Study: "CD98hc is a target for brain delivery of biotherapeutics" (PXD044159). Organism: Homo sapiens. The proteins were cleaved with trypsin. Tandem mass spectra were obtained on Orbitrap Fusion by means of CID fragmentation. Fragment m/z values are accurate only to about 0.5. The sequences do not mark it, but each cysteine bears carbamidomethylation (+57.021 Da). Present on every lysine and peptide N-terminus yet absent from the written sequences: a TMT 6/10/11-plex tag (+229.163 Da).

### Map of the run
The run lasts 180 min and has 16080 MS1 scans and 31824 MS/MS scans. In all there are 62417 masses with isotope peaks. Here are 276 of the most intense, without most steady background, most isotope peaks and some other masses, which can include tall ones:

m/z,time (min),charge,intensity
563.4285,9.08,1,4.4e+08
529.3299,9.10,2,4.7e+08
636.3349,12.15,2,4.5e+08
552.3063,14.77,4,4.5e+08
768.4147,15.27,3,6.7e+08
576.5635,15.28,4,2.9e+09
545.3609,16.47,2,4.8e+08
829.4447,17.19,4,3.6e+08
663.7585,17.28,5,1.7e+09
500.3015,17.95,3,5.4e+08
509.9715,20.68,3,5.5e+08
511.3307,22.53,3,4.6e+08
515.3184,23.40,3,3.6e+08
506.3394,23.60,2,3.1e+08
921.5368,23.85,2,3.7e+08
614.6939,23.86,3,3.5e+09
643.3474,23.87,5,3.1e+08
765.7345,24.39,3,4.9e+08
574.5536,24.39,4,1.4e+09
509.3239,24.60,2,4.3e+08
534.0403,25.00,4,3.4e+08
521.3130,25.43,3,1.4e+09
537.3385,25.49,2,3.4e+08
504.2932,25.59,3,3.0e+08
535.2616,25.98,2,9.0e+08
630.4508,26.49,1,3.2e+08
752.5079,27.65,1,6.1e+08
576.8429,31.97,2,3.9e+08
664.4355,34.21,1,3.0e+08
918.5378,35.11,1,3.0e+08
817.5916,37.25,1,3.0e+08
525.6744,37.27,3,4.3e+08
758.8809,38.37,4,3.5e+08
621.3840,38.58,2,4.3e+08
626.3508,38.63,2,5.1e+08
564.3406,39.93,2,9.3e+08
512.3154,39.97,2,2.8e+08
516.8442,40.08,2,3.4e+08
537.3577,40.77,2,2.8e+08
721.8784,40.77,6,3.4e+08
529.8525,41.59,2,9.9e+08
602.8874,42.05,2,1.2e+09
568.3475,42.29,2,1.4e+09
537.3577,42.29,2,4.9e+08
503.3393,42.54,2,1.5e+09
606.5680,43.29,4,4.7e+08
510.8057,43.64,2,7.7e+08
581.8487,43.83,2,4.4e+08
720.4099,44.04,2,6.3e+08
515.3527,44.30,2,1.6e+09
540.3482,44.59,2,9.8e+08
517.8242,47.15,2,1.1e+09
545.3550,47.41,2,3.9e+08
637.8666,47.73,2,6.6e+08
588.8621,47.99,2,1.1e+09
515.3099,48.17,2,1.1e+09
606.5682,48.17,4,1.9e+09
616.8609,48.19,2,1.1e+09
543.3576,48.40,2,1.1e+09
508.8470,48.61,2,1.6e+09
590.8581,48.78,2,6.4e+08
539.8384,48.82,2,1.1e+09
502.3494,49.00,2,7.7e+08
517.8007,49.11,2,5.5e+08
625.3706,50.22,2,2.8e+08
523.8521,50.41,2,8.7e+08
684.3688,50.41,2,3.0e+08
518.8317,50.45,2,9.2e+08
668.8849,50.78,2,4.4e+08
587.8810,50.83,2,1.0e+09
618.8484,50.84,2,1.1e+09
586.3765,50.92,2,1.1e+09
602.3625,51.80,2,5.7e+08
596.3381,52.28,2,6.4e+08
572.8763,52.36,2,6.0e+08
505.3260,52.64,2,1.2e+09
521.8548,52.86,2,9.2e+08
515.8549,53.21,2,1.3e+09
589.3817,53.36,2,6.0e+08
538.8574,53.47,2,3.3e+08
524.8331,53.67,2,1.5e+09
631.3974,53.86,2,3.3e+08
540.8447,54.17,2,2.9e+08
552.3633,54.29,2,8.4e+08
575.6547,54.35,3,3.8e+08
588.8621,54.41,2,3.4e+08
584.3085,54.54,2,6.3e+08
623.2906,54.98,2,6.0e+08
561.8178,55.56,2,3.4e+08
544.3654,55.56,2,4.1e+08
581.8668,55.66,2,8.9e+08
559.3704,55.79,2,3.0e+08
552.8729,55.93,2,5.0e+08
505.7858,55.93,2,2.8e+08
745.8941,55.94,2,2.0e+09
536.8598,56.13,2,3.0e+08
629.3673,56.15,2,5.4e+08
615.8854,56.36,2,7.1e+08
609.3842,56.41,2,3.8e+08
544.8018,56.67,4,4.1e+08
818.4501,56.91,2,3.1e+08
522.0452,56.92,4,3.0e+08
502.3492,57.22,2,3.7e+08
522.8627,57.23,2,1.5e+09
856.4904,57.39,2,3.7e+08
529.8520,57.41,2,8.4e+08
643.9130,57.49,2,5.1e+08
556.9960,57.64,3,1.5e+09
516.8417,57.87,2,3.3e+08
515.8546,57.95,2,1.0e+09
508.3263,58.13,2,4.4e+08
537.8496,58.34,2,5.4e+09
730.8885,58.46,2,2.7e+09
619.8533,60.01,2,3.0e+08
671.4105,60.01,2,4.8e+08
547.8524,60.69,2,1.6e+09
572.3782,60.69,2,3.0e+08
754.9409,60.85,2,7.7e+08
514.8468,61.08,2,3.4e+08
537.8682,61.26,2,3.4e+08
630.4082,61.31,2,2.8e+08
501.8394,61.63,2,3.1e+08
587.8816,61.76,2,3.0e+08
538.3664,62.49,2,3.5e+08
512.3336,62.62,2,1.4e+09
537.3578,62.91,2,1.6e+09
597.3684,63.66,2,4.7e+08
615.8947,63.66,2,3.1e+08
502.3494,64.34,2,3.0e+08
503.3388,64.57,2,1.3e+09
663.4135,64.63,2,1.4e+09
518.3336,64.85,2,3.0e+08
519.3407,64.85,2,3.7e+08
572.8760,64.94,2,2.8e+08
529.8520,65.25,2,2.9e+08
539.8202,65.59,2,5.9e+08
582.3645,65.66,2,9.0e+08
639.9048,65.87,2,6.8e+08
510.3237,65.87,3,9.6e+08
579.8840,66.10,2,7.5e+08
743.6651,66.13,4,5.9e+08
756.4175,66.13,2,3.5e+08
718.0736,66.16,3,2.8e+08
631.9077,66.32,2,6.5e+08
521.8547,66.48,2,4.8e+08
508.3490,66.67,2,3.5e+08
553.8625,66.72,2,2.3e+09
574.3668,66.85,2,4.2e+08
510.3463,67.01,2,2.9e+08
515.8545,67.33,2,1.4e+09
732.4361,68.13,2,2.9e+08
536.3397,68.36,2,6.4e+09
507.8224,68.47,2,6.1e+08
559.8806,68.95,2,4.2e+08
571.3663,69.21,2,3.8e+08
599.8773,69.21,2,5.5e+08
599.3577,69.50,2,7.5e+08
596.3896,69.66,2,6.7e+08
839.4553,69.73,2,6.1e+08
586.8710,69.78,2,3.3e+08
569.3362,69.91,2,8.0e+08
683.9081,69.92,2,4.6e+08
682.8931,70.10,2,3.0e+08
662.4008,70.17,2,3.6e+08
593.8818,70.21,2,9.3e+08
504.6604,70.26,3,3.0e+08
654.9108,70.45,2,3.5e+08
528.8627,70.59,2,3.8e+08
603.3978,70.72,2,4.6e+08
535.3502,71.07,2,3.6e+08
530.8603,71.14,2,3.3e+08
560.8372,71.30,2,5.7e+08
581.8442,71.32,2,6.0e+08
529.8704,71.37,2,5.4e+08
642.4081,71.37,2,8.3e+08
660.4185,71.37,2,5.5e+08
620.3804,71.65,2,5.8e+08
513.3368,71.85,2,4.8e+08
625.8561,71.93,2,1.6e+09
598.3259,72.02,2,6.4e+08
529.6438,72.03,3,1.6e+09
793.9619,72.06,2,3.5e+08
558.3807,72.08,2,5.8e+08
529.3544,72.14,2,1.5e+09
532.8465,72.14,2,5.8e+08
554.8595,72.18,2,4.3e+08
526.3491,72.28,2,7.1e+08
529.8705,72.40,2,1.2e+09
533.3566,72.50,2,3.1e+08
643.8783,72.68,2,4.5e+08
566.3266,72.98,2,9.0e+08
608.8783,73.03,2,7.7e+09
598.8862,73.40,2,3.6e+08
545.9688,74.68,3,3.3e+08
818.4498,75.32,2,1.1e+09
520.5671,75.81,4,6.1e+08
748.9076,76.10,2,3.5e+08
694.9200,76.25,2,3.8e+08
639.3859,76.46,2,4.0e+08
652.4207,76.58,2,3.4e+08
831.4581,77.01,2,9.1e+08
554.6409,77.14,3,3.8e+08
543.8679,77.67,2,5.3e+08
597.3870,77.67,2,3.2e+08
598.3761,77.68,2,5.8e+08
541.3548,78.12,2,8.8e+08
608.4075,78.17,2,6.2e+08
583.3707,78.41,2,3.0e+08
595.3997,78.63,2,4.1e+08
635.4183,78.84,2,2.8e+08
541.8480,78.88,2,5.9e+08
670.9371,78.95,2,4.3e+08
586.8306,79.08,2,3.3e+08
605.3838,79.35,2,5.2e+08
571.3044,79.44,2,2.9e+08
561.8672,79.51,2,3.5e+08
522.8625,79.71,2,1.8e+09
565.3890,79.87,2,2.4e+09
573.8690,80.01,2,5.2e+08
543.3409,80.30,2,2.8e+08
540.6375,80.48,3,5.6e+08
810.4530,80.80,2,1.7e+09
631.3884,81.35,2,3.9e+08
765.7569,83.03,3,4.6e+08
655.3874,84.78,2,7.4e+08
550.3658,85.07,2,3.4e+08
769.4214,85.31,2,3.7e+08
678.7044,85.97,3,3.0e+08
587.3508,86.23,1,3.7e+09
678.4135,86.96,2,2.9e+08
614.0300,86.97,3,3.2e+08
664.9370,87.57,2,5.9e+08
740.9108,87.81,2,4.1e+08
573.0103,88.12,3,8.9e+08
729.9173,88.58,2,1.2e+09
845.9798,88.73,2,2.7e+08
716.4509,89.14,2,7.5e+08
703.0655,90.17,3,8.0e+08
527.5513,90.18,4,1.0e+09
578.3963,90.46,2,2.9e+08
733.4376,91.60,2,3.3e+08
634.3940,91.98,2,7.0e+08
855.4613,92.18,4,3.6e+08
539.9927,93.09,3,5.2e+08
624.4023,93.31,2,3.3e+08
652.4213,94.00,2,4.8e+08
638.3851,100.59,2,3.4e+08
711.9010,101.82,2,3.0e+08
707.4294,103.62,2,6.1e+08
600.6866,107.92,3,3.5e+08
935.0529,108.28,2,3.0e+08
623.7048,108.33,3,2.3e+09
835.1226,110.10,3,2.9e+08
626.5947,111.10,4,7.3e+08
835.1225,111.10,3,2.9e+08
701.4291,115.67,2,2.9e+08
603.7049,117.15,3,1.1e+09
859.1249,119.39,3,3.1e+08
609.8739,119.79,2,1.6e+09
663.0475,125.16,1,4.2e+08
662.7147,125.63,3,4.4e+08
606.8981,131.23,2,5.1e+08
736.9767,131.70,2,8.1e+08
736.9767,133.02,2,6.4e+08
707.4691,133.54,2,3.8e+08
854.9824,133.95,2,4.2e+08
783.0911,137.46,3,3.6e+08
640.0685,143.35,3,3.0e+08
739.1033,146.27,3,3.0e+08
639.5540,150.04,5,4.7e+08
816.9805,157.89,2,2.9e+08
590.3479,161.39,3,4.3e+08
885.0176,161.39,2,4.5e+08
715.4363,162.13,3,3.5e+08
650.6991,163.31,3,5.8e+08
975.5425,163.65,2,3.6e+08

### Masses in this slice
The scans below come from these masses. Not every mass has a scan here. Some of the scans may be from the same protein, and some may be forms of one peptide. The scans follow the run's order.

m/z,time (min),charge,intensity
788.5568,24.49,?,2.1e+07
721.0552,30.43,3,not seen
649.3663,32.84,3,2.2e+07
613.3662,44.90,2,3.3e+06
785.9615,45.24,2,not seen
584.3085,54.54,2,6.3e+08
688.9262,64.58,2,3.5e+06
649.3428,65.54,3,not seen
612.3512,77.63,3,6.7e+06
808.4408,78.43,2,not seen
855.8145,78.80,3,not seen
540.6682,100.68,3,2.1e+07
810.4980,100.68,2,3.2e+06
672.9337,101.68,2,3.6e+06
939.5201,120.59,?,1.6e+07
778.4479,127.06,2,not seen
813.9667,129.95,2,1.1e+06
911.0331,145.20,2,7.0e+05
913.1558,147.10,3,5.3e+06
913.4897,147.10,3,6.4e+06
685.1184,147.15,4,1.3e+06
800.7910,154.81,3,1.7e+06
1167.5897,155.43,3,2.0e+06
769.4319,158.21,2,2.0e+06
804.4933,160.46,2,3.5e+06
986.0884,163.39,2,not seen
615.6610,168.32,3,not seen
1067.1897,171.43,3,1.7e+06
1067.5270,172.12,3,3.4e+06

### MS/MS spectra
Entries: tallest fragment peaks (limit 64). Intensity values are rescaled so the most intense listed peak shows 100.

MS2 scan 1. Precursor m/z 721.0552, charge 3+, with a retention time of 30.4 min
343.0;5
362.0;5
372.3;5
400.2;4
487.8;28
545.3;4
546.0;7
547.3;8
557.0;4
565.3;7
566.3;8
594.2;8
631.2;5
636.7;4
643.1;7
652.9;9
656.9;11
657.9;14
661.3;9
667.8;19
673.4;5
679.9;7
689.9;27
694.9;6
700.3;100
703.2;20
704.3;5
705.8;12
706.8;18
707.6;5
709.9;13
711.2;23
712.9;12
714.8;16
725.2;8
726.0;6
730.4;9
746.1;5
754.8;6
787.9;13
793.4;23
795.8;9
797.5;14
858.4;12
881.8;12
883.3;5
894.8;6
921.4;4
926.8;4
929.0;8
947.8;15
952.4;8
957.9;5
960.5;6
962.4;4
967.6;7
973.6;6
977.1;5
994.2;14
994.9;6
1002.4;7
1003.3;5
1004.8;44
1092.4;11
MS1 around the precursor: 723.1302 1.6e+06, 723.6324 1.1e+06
Ion assignments: -
Putative peptide: unassigned

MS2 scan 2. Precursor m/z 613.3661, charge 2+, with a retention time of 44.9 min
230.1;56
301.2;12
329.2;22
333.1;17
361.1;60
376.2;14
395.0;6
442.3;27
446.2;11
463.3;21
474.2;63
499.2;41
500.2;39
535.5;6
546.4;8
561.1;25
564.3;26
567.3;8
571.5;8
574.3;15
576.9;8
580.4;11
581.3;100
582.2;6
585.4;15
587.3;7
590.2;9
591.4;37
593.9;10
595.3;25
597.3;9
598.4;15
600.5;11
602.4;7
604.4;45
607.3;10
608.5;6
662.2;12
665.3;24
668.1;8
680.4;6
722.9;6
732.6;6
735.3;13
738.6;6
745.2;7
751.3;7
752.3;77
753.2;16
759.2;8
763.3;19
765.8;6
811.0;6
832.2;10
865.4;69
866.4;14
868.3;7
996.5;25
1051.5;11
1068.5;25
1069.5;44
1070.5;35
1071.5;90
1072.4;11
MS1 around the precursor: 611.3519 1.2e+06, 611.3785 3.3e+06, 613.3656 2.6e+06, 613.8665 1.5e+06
Ion assignments: y1 (376.2) | y2 (463.3) | y3 (564.3) | y4 (665.3) | y5 (752.3) | y6 (865.4) | b1 (361.1) | b2 (474.2) | b3 (561.1) | b4 (662.2) | b5 (763.3) | b5-H2O (745.2) | a1 (333.1) | a2 or y2-NH3 (446.2) | p-H2O 2+ (604.4) | y5 isotope (753.2) | y6 isotope (866.4)
Putative peptide: MISTTSK
Match confidence: 0.99

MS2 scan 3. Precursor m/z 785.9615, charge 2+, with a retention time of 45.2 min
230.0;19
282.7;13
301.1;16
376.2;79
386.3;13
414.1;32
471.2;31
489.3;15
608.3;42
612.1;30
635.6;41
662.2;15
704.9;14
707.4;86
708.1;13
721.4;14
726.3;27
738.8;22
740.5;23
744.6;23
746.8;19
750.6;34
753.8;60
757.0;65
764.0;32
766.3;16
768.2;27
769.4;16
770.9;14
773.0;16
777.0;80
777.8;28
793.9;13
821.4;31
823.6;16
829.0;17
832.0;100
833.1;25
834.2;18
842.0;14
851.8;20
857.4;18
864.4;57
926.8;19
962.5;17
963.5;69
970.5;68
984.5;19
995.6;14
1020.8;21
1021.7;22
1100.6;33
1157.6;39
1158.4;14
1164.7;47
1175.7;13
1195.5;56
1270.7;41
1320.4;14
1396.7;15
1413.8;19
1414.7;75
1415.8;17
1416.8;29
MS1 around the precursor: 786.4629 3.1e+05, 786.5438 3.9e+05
Ion assignments: y1 (376.2) | y2 (489.3) | y4 (750.6) | y5 (864.4) | y6 (963.5) | y7 (1100.6) | y8 (1157.6) | y9 (1270.7) | b1 (301.1) | b2 (414.1) | b3 (471.2) | b4 (608.3) | b5 (707.4) | b6 (821.4) | b9 (1195.5) | a2 (386.3) | p-H2O 2+ (777.0) | y8 isotope (1158.4)
Putative peptide: ALGHVNCTIK
Match confidence: 0.99

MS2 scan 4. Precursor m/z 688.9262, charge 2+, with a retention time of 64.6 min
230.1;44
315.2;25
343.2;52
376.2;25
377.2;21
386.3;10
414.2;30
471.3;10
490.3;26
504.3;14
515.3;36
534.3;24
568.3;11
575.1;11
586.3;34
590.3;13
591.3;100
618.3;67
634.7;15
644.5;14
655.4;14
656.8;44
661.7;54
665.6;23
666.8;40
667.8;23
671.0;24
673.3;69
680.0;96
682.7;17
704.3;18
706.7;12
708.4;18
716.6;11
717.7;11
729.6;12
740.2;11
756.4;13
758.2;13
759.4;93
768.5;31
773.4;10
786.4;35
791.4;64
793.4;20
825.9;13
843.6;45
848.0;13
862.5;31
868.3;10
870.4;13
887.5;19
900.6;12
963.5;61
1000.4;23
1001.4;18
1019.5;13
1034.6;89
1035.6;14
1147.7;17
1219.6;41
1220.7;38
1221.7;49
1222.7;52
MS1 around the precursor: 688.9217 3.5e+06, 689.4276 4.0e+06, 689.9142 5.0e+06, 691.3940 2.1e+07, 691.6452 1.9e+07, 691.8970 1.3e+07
Ion assignments: y1 (376.2) | y3 (534.3) | y4 (591.3) | y5 (704.3) | y6 (791.4) | y7 (862.5) | y8 (963.5) | y9 (1034.6) | b1 (343.2) | b2 (414.2) | b3 (515.3) | b4 (586.3) | b5 (673.3) | b6 (786.4) | b7 (843.6) | b8 (900.6) | y6-H2O (773.4) | b4-H2O (568.3) | b5-H2O (655.4) | b6-H2O (768.5) | a1 (315.2) | a2 (386.3) | p-H2O 2+ (680.0) | y9 isotope (1035.6)
Putative peptide: IATASIGGTK
Match confidence: 0.99

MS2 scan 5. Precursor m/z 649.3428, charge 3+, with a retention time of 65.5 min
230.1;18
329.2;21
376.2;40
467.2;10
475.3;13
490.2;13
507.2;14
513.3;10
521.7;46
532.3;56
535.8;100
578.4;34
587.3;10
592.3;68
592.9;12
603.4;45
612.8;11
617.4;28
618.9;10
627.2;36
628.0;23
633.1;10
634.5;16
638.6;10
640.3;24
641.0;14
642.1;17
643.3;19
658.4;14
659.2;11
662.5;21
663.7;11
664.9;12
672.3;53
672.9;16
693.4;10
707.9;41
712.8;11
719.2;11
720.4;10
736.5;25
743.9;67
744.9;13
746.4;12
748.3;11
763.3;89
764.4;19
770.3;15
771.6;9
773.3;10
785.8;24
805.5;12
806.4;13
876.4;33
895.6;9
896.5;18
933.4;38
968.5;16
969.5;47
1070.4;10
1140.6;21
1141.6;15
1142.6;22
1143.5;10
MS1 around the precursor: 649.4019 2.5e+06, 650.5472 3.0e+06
Ion assignments: y1 (376.2) | y2 (475.3) | y3 (532.3) | y4 (603.4) | y5 (763.3) | y6 (876.4) | y7 2+ (507.2) | y8 2+ (587.3) | b5 (773.3) | b6 (933.4) | b6 2+ (467.2) | b7 (1070.4) | b7 2+ (535.8) | b8 2+ (592.3) | b9 2+ (672.3) | b10 2+ (707.9) | b11 2+ (736.5) | b12 2+ (785.8) | p-H2O 3+ (643.3) | y5 isotope (764.4)
Putative peptide: GQLMNCHLCAGVK
Match confidence: 0.99

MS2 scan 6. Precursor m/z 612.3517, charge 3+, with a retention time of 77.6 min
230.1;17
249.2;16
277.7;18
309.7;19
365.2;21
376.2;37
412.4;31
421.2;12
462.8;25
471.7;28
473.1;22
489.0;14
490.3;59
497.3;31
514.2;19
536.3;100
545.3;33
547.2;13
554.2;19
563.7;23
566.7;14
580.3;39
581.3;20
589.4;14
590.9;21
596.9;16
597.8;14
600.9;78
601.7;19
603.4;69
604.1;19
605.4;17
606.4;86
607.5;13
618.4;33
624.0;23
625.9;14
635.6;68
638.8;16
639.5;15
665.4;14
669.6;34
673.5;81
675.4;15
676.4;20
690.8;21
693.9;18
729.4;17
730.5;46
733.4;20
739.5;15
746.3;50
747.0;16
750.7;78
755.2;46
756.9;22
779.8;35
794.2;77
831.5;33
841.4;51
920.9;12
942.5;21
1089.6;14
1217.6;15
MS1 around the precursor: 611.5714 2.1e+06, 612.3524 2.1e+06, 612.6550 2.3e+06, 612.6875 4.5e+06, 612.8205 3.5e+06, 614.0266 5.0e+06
Ion assignments: y1 (376.2) | y2 (490.3) | y3 (618.4) | y3 2+ (309.7) | y4 (746.3) | y7 2+ (547.2) | b7 (841.4) | b7 2+ (421.2) | b8 (942.5) | b8 2+ (471.7) | b9 (1089.6) | b9 2+ (545.3) | b10 (1217.6) | b11 2+ (673.5) | b12 2+ (730.5) | y4-NH3 (729.4) | b7-H2O 2+ (412.4) | b8-H2O 2+ (462.8) | b9-H2O 2+ (536.3) | p-H2O 3+ (606.4)
Putative peptide: VGSPATVTFQQNK
Match confidence: 0.99

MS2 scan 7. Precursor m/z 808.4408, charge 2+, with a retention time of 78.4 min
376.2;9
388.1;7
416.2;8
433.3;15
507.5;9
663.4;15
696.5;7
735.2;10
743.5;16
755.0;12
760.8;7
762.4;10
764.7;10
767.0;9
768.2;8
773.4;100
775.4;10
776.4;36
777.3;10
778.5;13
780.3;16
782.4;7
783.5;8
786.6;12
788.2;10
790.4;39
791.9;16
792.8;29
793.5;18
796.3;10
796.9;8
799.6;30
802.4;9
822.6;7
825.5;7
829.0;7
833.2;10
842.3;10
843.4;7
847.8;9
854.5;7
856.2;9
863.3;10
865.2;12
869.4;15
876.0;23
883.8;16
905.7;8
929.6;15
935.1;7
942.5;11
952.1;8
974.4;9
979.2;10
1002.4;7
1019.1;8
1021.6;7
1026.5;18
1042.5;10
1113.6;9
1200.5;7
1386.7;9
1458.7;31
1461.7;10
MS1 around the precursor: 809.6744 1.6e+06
Ion assignments: y1 (376.2) | y2 (507.5) | y5 (842.3) | y6 (929.6) | y7 (1026.5) | y8 (1113.6) | y9 (1200.5) | b2 (416.2) | y5-NH3 (825.5) | a2 (388.1) | p-H2O 2+ (799.6)
Putative peptide: SVSSPSSFTMK
Match confidence: 0.90

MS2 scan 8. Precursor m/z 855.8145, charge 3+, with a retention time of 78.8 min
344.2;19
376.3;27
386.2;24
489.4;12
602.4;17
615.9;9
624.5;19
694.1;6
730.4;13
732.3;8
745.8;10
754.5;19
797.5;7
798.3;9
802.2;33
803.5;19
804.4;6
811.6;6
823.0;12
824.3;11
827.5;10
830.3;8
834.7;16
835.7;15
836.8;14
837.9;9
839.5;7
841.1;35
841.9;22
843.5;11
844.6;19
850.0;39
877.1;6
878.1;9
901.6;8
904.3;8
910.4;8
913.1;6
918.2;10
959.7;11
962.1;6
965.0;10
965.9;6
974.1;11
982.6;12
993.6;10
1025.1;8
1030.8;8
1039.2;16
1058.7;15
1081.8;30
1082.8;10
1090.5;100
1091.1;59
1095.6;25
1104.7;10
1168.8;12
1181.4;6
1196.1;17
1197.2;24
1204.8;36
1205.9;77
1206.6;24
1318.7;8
Ion assignments: y1 (376.3) | y2 (489.4) | y3 (602.4) | y4 (730.4) | y5 (843.5) | y7 (1058.7) | y9 (1318.7) | y16 2+ (965.0) | y17 2+ (993.6) | y19 2+ (1090.5) | b1 (386.2) | b11 2+ (624.5) | b13 2+ (754.5) | b14 2+ (811.6) | b17 2+ (982.6) | b18 2+ (1039.2) | b19 2+ (1095.6) | y15-H2O 2+ (878.1) | p-H2O 3+ (850.0)
Putative peptide: RPPGRPGGGGEMENTLQLIK
Match confidence: 0.99

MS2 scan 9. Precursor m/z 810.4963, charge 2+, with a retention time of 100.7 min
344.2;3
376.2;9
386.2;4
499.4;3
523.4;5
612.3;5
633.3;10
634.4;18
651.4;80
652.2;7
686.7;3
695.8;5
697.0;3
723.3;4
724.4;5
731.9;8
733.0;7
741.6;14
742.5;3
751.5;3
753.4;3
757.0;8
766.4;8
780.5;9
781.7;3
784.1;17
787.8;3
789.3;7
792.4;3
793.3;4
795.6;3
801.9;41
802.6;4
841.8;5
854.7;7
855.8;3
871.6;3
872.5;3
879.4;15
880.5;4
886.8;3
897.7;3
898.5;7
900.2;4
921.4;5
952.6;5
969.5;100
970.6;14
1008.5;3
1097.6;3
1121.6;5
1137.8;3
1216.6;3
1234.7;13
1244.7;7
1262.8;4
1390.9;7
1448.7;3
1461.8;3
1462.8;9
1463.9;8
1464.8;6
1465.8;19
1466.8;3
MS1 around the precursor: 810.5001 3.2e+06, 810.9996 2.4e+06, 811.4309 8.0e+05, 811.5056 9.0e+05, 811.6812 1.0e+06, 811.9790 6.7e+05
Ion assignments: y1 (376.2) | y2 (523.4) | y3 (651.4) | y4 (766.4) | y5 (879.4) | y6 (1008.5) | y7 (1121.6) | y8 (1234.7) | b1 (386.2) | b2 (499.4) | b3 (612.3) | b4 (741.6) | b5 (854.7) | b6 (969.5) | b7 (1097.6) | b8 (1244.7) | y3-H2O (633.3) | y3-NH3 (634.4) | b4-NH3 (724.4) | b6-NH3 (952.6) | p-H2O 2+ (801.9) | y3 isotope (652.2) | b4 isotope (742.5) | b5 isotope (855.8) | y5 isotope (880.5) | b6 isotope (970.6)
Putative peptide: RILELDQFK
Match confidence: 0.99

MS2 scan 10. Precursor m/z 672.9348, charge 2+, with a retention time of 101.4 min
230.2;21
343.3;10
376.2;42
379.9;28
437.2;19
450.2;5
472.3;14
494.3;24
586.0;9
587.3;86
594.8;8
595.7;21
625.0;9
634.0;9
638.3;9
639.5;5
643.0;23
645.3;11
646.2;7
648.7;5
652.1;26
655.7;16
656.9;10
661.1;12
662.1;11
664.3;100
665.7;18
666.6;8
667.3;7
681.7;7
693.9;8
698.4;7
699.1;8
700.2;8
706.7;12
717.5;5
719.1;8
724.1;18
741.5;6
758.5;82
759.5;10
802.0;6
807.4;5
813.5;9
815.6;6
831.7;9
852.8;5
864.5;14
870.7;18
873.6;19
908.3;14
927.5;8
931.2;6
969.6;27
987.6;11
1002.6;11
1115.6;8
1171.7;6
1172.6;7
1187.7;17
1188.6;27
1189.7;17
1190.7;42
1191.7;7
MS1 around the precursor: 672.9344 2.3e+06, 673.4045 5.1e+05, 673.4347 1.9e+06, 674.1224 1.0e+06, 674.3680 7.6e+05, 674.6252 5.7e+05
Ion assignments: y1 (376.2) | y3 (645.3) | y4 (758.5) | y4 2+ (379.9) | y5 (873.6) | y5 2+ (437.2) | y6 (1002.6) | b1 (343.3) | b2 (472.3) | b3 (587.3) | b5 (813.5) | b6 (969.6) | y4-NH3 (741.5) | p-H2O 2+ (664.3) | y4 isotope (759.5)
Putative peptide: LEDLLRK
Match confidence: 0.80
Next best: IEDLLRK (confidence 0.15)

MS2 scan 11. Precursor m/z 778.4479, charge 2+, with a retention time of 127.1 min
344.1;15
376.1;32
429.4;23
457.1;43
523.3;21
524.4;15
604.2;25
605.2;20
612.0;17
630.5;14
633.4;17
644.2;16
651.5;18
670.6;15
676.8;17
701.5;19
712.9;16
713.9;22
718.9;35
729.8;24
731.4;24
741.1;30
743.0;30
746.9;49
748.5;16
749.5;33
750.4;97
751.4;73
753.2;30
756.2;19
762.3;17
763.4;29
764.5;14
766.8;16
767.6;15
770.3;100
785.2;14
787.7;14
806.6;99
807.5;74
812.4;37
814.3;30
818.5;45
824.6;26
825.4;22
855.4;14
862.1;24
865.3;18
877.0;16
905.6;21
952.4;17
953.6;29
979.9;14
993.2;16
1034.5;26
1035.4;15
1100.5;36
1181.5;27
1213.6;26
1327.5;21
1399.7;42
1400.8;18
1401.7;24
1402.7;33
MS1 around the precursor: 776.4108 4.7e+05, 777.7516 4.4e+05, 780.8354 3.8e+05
Ion assignments: y1 (376.1) | y2 (523.3) | y3 (651.5) | y4 (750.4) | y5 (865.3) | y6 (952.4) | b1 (344.1) | b2 (457.1) | b3 (604.2) | b5 (806.6) | b6 (905.6) | y3-H2O (633.4) | p-NH3 2+ (770.3)
Putative peptide: NLFSDVQFK
Match confidence: 0.99

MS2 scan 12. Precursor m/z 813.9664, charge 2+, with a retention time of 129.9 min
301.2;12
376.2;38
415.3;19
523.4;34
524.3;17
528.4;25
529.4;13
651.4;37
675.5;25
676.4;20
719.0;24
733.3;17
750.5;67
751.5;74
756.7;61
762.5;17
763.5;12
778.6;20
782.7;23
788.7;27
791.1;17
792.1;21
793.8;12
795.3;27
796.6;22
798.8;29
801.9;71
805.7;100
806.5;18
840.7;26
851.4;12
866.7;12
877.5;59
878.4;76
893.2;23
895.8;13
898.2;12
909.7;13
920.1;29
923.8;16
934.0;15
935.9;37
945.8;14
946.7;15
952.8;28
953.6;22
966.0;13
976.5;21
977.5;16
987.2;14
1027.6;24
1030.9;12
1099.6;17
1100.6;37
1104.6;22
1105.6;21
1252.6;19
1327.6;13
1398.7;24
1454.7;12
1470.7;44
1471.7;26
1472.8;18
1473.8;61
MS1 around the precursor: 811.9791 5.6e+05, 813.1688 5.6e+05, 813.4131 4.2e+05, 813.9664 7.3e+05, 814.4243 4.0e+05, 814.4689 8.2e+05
Compared with scan 11, this peptide measures about 71.04 Da heavier. The peaks in common include that scan's y1, y2, y3 and y4. Shifted by that mass: that scan's b1 to 415.3 (b2 here), b2 to 528.4 (b3 here), b3 to 675.5 (b4 here), b5 to 877.5 (b6 here), b6 to 976.5 (b7 here).
Ion assignments: y1 (376.2) | y2 (523.4) | y3 (651.4) | y4 (750.5) | y7 (1099.6) | b1 (301.2) | b2 (415.3) | b3 (528.4) | b4 (675.5) | b5 (762.5) | b6 (877.5) | b7 (976.5) | b8 (1104.6) | b7 isotope (977.5)
Putative peptide: ANLFSDVQFK
Match confidence: 0.99

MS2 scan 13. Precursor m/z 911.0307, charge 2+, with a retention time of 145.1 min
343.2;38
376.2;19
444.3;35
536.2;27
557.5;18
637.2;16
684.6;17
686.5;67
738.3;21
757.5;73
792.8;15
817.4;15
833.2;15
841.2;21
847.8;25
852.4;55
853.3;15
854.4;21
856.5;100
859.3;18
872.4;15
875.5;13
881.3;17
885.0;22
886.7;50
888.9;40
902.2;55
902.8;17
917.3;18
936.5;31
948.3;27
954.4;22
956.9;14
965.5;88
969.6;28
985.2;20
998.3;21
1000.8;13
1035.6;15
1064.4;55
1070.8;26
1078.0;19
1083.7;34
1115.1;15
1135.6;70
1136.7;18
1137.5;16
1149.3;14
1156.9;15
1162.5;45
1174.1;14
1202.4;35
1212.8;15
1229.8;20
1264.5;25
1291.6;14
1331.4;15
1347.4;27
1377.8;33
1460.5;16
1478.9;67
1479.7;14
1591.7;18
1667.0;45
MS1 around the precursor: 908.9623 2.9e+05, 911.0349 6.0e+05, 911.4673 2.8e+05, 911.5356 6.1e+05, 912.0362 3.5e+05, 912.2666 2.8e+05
Ion assignments: y1 (376.2) | y2 (536.2) | y3 (637.2) | y4 (738.3) | y5 (852.4) | y6 (965.5) | y7 (1064.4) | y8 (1135.6) | y9 (1264.5) | y10 (1377.8) | y11 (1478.9) | b1 (343.2) | b2 (444.3) | b3 (557.5) | b4 (686.5) | b5 (757.5) | b6 (856.5) | b7 (969.6) | b8 (1083.7) | p-H2O 2+ (902.2) | y5 isotope (853.3) | y8 isotope (1136.7) | y11 isotope (1479.7)
Putative peptide: ITLEAVLNTTCK
Match confidence: 0.99

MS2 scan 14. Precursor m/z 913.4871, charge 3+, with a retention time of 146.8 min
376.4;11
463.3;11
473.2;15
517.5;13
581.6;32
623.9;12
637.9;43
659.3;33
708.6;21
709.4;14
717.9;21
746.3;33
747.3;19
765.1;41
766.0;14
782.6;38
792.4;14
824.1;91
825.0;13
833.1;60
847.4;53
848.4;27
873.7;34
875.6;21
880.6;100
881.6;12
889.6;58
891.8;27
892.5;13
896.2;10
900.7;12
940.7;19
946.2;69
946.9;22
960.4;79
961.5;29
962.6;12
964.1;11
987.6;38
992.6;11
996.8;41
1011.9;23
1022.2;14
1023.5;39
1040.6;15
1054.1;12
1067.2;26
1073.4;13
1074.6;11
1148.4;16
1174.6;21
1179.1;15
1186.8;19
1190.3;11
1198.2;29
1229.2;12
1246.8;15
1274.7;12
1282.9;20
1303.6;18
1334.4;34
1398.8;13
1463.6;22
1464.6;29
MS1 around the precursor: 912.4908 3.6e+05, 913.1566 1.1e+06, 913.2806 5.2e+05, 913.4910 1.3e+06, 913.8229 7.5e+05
Ion assignments: y4 (473.2) | y6 (659.3) | y7 (746.3) | y8 (847.4) | y9 (960.4) | y10 (1073.4) | y11 (1174.6) | y12 (1303.6) | y13 (1463.6) | y21 2+ (1198.2) | b5 (792.4) | b7 2+ (517.5) | b8 2+ (581.6) | b9 (1274.7) | b9 2+ (637.9) | b10 2+ (717.9) | b11 2+ (782.6) | b12 2+ (833.1) | b13 2+ (889.6) | b14 2+ (946.2) | b15 2+ (996.8) | b19 2+ (1190.3) | b20 2+ (1246.8) | b12-H2O 2+ (824.1) | b13-H2O 2+ (880.6) | b15-H2O 2+ (987.6) | y7 isotope (747.3) | y8 isotope (848.4) | y9 isotope (961.5)
Putative peptide: IPQSHIQQICETILTSGENLAR isolated at M+1
Match confidence: 0.90

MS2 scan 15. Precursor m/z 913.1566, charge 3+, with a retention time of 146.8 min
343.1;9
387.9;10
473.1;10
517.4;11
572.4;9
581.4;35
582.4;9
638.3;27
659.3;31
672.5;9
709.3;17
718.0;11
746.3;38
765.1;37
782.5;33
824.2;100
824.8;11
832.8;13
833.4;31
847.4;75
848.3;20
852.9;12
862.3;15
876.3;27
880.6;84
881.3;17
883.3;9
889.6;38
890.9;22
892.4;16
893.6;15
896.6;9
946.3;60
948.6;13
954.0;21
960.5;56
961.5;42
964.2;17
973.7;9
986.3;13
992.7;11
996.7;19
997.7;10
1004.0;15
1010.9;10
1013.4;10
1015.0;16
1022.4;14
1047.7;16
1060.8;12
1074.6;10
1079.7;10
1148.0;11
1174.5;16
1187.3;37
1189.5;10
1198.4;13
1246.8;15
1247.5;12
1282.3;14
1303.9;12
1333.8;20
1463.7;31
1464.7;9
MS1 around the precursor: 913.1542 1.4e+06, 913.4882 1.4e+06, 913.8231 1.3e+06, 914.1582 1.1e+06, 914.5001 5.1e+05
Ion assignments: y4 (473.1) | y6 (659.3) | y7 (746.3) | y8 (847.4) | y9 (960.5) | y11 (1174.5) | y13 (1463.7) | y15 2+ (852.9) | y17 2+ (973.7) | y21 2+ (1198.4) | b1 (343.1) | b7 2+ (517.4) | b8 2+ (581.4) | b10 2+ (718.0) | b11 2+ (782.5) | b12 2+ (833.4) | b13 2+ (889.6) | b14 2+ (946.3) | b15 2+ (996.7) | b20 2+ (1246.8) | b21 2+ (1282.3) | b13-H2O 2+ (880.6) | b4-NH3 or b9 2+ (638.3) | y8 isotope (848.3) | y9 isotope (961.5) | y13 isotope (1464.7)
Putative peptide: IPQSHIQQICETILTSGENLAR
Match confidence: 0.99

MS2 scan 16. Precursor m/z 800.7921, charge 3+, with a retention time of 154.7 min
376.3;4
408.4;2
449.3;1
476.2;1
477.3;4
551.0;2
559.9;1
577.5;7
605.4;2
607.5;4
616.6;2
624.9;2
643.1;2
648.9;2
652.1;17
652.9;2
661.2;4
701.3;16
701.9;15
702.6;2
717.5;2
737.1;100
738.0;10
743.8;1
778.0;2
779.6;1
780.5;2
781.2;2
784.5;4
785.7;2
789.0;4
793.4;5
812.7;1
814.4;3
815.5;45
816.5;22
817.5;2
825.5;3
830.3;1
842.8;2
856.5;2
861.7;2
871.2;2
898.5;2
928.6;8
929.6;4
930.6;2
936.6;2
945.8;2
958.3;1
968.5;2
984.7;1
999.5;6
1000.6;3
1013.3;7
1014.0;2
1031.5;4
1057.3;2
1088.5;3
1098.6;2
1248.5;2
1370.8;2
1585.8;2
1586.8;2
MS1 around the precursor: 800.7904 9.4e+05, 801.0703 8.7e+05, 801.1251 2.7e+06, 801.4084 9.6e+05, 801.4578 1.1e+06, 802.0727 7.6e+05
Ion assignments: y1 (376.3) | y2 (477.3) | y5 (815.5) | y7 (999.5) | b8 (1031.5) | b11 2+ (652.1) | b12 2+ (701.3) | b13 2+ (737.1) | b14 (1585.8) | b14 2+ (793.4) | b6-H2O (814.4) | b10-H2O 2+ (607.5) | b14-H2O 2+ (784.5) | y5 isotope (816.5) | y7 isotope (1000.6) | b14 isotope (1586.8)
Putative peptide: MPSESAAQSLAVALPLQTK
Match confidence: 0.99

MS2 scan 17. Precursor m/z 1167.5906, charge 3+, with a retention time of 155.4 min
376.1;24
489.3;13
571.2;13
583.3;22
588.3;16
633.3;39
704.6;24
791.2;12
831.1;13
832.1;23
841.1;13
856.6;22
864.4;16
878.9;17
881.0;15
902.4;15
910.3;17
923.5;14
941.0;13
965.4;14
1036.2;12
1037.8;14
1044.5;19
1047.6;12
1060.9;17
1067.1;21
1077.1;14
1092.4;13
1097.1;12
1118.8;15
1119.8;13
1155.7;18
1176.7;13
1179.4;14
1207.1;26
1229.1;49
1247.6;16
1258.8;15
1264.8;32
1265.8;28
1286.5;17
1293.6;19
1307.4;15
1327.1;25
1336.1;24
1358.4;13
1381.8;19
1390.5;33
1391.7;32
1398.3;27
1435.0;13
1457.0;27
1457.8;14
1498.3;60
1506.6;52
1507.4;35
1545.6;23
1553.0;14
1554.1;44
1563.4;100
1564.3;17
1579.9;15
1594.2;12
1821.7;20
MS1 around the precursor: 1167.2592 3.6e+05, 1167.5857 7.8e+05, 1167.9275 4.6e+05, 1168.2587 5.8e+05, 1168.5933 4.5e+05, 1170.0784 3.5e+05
Ion assignments: y3 (376.1) | y4 (489.3) | y5 (588.3) | y9 (1044.5) | y12 (1390.5) | y17 (1821.7) | y20 2+ (1118.8) | y28 2+ (1579.9) | b5 (856.6) | b8 2+ (583.3) | b9 (1264.8) | b9 2+ (633.3) | b15 2+ (941.0) | b20 2+ (1229.1) | b21 2+ (1286.5) | b22 2+ (1336.1) | b25 2+ (1506.6) | b26 2+ (1563.4) | b9-NH3 (1247.6) | b9 isotope (1265.8) | y12 isotope (1391.7)
Putative peptide: LNDHFPLVVWQTGSGTQ(deam)TNMNVNEVISNR
Match confidence: 0.30
Next best: LNDHFPLVVWQTGSGTQTN(deam)MNVNEVISNR (confidence 0.25); LNDHFPLVVWQ(deam)TGSGTQTNMNVNEVISNR (confidence 0.20); LNDHFPLVVWQTGSGTQTNMN(deam)VNEVISNR (confidence 0.05)

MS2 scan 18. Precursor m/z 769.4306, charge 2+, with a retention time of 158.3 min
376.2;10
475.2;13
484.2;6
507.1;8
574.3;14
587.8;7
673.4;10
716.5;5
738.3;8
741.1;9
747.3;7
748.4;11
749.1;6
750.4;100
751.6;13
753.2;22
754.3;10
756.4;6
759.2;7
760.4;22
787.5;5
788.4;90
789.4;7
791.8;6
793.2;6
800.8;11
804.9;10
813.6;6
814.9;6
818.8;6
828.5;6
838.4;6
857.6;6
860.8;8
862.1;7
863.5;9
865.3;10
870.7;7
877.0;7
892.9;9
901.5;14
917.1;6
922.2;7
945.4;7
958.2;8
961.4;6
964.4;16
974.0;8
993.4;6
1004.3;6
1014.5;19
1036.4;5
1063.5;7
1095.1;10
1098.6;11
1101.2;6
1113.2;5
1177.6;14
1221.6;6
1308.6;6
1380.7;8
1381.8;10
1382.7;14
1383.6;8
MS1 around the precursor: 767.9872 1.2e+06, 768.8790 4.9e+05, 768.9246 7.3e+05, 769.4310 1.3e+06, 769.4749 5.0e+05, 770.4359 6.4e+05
Ion assignments: y5 (750.4) | y6 (865.3) | y7 (964.4) | y8 (1063.5) | y10 (1221.6) | b3 (475.2) | b4 (574.3) | b5 (673.4) | b6 (788.4) | b7 (901.5) | b8 (1014.5) | b9 (1177.6) | y3-NH3 (507.1) | a2 (376.2) | b6 isotope (789.4)
Putative peptide: SSAVVDLLYWR
Match confidence: 0.99

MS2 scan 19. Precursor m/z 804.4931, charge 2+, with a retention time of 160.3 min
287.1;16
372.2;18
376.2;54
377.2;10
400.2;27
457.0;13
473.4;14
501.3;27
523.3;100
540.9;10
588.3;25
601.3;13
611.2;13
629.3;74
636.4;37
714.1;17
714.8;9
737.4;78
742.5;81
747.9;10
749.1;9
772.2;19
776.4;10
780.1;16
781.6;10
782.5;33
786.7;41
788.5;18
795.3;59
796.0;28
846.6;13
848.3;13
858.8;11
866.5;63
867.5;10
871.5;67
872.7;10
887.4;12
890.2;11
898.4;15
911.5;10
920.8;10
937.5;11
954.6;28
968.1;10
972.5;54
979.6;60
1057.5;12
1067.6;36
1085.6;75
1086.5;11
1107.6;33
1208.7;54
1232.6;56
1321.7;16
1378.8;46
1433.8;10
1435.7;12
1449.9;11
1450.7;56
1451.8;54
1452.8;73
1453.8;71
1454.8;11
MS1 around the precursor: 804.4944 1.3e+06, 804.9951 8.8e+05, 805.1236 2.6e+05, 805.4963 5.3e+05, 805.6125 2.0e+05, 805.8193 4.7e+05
Ion assignments: y1 (376.2) | y2 (523.3) | y3 (636.4) | y4 (737.4) | y5 (866.5) | y6 (979.6) | y7 (1107.6) | y8 (1208.7) | y9 (1321.7) | b1 (287.1) | b2 (400.2) | b3 (501.3) | b4 (629.3) | b5 (742.5) | b6 (871.5) | b7 (972.5) | b8 (1085.6) | b9 (1232.6) | b7-H2O (954.6) | b8-H2O (1067.6) | a2 (372.2) | a3 (473.4) | a4 (601.3) | p-H2O 2+ (795.3) | y1 isotope (377.2) | y5 isotope (867.5) | b8 isotope (1086.5)
Putative peptide: GLTQIETLFK
Match confidence: 0.99

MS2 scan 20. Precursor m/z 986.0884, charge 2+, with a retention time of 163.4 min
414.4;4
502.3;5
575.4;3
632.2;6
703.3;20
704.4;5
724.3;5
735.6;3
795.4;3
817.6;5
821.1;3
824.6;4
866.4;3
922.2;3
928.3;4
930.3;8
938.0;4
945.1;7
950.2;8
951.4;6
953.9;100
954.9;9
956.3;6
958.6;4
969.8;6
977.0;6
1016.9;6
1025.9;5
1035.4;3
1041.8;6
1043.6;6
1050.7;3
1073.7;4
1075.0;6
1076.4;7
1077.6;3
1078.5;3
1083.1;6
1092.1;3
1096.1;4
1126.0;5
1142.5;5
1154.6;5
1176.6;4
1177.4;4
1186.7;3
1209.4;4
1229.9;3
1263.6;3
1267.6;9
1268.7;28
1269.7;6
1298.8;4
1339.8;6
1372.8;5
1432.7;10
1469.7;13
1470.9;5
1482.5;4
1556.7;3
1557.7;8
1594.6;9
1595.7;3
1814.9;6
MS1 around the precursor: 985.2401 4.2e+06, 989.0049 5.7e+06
Ion assignments: y3 (575.4) | y5 (817.6) | y6 (930.3) | y7 (1043.6) | y10 (1268.7) | y11 (1339.8) | y13 (1557.7) | b2 (414.4) | b4 (632.2) | b5 (703.3) | b8 (928.3) | b11 (1267.6) | p-H2O 2+ (977.0) | y10 isotope (1269.7)
Putative peptide: IASMAPGALLLEAQK
Match confidence: 0.99

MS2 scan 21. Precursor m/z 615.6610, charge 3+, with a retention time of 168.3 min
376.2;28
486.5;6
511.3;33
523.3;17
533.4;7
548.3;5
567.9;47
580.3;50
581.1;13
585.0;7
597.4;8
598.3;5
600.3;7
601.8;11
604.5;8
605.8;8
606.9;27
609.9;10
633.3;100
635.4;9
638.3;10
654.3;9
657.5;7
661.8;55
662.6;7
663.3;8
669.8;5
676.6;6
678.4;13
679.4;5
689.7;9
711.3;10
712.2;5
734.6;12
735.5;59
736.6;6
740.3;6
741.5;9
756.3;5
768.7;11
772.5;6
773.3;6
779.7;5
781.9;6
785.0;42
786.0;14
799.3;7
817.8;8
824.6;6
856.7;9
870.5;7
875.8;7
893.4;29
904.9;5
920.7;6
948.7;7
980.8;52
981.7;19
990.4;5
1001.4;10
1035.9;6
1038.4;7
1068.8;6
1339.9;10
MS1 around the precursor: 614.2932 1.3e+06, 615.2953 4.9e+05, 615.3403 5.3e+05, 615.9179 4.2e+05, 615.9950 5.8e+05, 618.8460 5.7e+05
Ion assignments: y1 (376.2) | y2 (523.3) | y3 (580.3) | y4 (711.3) | y5 (824.6) | b7 2+ (511.3) | b8 2+ (567.9) | b9 2+ (633.3) | b10 2+ (661.8) | b11 2+ (735.5) | p-H2O 3+ (609.9) | y4 isotope (712.2)
Putative peptide: FDDP(ox)GLMLMGFK
Match confidence: 0.55
Next best: FDDPGLM(ox)LMGFK (confidence 0.30)

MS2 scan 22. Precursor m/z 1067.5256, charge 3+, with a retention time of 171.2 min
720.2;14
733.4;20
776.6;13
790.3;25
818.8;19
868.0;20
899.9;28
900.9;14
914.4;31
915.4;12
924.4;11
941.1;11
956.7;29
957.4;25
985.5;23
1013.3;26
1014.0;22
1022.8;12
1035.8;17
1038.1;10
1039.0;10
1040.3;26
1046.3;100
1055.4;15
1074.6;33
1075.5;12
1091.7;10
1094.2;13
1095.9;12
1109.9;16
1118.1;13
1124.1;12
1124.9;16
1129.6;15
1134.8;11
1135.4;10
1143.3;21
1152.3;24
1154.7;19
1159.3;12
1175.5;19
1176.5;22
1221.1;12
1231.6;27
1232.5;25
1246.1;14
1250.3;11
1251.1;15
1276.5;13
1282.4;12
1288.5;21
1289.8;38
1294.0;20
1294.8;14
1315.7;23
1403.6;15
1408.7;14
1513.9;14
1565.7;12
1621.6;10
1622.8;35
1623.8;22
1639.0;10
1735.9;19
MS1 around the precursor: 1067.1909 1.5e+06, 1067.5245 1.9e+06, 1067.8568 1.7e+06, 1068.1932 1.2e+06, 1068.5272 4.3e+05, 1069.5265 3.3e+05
Ion assignments: y11 (1176.5) | y12 (1289.8) | y14 (1565.7) | y15 (1622.8) | y16 (1735.9) | y18 2+ (985.5) | b7 (1231.6) | b9 2+ (733.4) | b12 2+ (899.9) | b13 2+ (956.7) | b14 2+ (1013.3) | b24 2+ (1513.9) | b16-H2O 2+ (1134.8) | b7 isotope (1232.5) | y15 isotope (1623.8)
Putative peptide: DYEFM(ox)WNPHLGYILTCPSN(deam)LGTGLR
Match confidence: 0.50
Next best: DYEFM(ox)WNPHLGYILTCPSNLGTGLR isolated at M+1 (confidence 0.20)

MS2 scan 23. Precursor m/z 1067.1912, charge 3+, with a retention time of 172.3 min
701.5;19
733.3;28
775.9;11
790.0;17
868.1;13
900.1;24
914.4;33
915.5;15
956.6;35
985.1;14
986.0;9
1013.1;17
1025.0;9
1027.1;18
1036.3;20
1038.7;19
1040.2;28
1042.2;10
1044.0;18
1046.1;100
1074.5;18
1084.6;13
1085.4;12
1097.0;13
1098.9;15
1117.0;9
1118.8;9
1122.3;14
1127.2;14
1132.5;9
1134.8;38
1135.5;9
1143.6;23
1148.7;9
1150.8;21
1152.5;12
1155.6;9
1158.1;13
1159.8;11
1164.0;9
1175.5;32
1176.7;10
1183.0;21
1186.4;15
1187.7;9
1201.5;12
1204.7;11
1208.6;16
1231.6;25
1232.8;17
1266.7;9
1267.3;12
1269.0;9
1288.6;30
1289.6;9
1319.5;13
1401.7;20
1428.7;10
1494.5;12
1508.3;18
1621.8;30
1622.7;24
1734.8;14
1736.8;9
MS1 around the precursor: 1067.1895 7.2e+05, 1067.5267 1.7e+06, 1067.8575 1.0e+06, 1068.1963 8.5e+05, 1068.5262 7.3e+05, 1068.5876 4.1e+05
Ion assignments: y9 (914.4) | y10 (1074.5) | y11 (1175.5) | y12 (1288.6) | y13 (1401.7) | y13 2+ (701.5) | y15 (1621.8) | y16 (1734.8) | y16 2+ (868.1) | y18 2+ (985.1) | y19 2+ (1042.2) | y21 2+ (1208.6) | b7 (1231.6) | b9 2+ (733.3) | b10 2+ (790.0) | b12 2+ (900.1) | b13 2+ (956.6) | b14 2+ (1013.1) | b16 2+ (1143.6) | b17-H2O 2+ (1183.0) | y20 2+ or b16-H2O 2+ (1134.8) | y9 isotope (915.5) | y11 isotope (1176.7) | b7 isotope (1232.8) | y12 isotope (1289.6) | y15 isotope (1622.7)
Putative peptide: DYEFM(ox)WNPHLGYILTCPSNLGTGLR
Match confidence: 0.95

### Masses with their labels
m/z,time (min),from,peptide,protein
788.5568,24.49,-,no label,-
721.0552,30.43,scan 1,no label,-
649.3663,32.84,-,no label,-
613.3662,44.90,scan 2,MISTTSK,BPTF
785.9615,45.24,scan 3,ALGHVNCTIK,RTN4
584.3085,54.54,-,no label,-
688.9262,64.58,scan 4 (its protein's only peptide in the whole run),IATASIGGTK,VPS13D (rests on one peptide)
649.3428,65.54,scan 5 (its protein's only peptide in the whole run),GQLMNCHLCAGVK,NACC2 (rests on one peptide)
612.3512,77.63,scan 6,VGSPATVTFQQNK,BPTF
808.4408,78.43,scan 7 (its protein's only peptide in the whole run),SVSSPSSFTMK,PTPRM (rests on one peptide)
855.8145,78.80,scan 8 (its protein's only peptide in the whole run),RPPGRPGGGGEMENTLQLIK,OLFML3 (rests on one peptide)
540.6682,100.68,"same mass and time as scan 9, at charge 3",RILELDQFK,XRCC6
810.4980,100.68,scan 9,RILELDQFK,XRCC6
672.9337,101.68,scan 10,LEDLLRK (I or L uncertain),XRCC6 (or a close relative)
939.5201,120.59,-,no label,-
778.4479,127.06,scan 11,NLFSDVQFK,XRCC6
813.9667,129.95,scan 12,ANLFSDVQFK,XRCC6
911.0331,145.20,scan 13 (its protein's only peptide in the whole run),ITLEAVLNTTCK,ZCCHC17 (rests on one peptide)
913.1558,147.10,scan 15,IPQSHIQQICETILTSGENLAR,LANCL1
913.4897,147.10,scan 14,IPQSHIQQICETILTSGENLAR isolated at M+1,LANCL1
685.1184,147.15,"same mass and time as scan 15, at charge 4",IPQSHIQQICETILTSGENLAR,LANCL1
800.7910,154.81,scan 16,MPSESAAQSLAVALPLQTK,PLRG1
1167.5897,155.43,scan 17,LNDHFPLVVWQTGSGTQ(deam)TNMNVNEVISNR (only a guess),"FH, if the peptide is right"
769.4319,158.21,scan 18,SSAVVDLLYWR,a variant or close relative of RTN4
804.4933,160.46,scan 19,GLTQIETLFK,CKB
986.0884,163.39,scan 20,IASMAPGALLLEAQK,VPS16
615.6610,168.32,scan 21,FDDP(ox)GLMLMGFK (site uncertain),XRCC6
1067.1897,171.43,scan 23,DYEFM(ox)WNPHLGYILTCPSNLGTGLR,CKB
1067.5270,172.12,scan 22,DYEFM(ox)WNPHLGYILTCPSN(deam)LGTGLR (uncertain),"CKB, if the peptide is right"

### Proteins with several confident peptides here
- Scans 2 and 6: 2 peptides of Nucleosome-remodeling factor subunit BPTF (BPTF, Q12830). These scans cover residues 2096-2108 and 2854-2860 of its 3046 residues.
- Scans 3 and 18: 2 peptides of Reticulon-4 (RTN4, Q9NQC3) or of its close relatives.
- Scans 9, 10, 11, 12 and 21: 5 peptides of X-ray repair cross-complementing protein 6 (XRCC6, P12956). These scans cover residues 115-123, 151-160, 239-245 and 340-351 of its 609 residues. 1 of the peptides could also come from a close relative.
- Scans 19 and 23: 2 peptides of Creatine kinase B-type (CKB, P12277). These scans cover residues 256-265 and 268-292 of its 381 residues. Scan 22 may belong here too.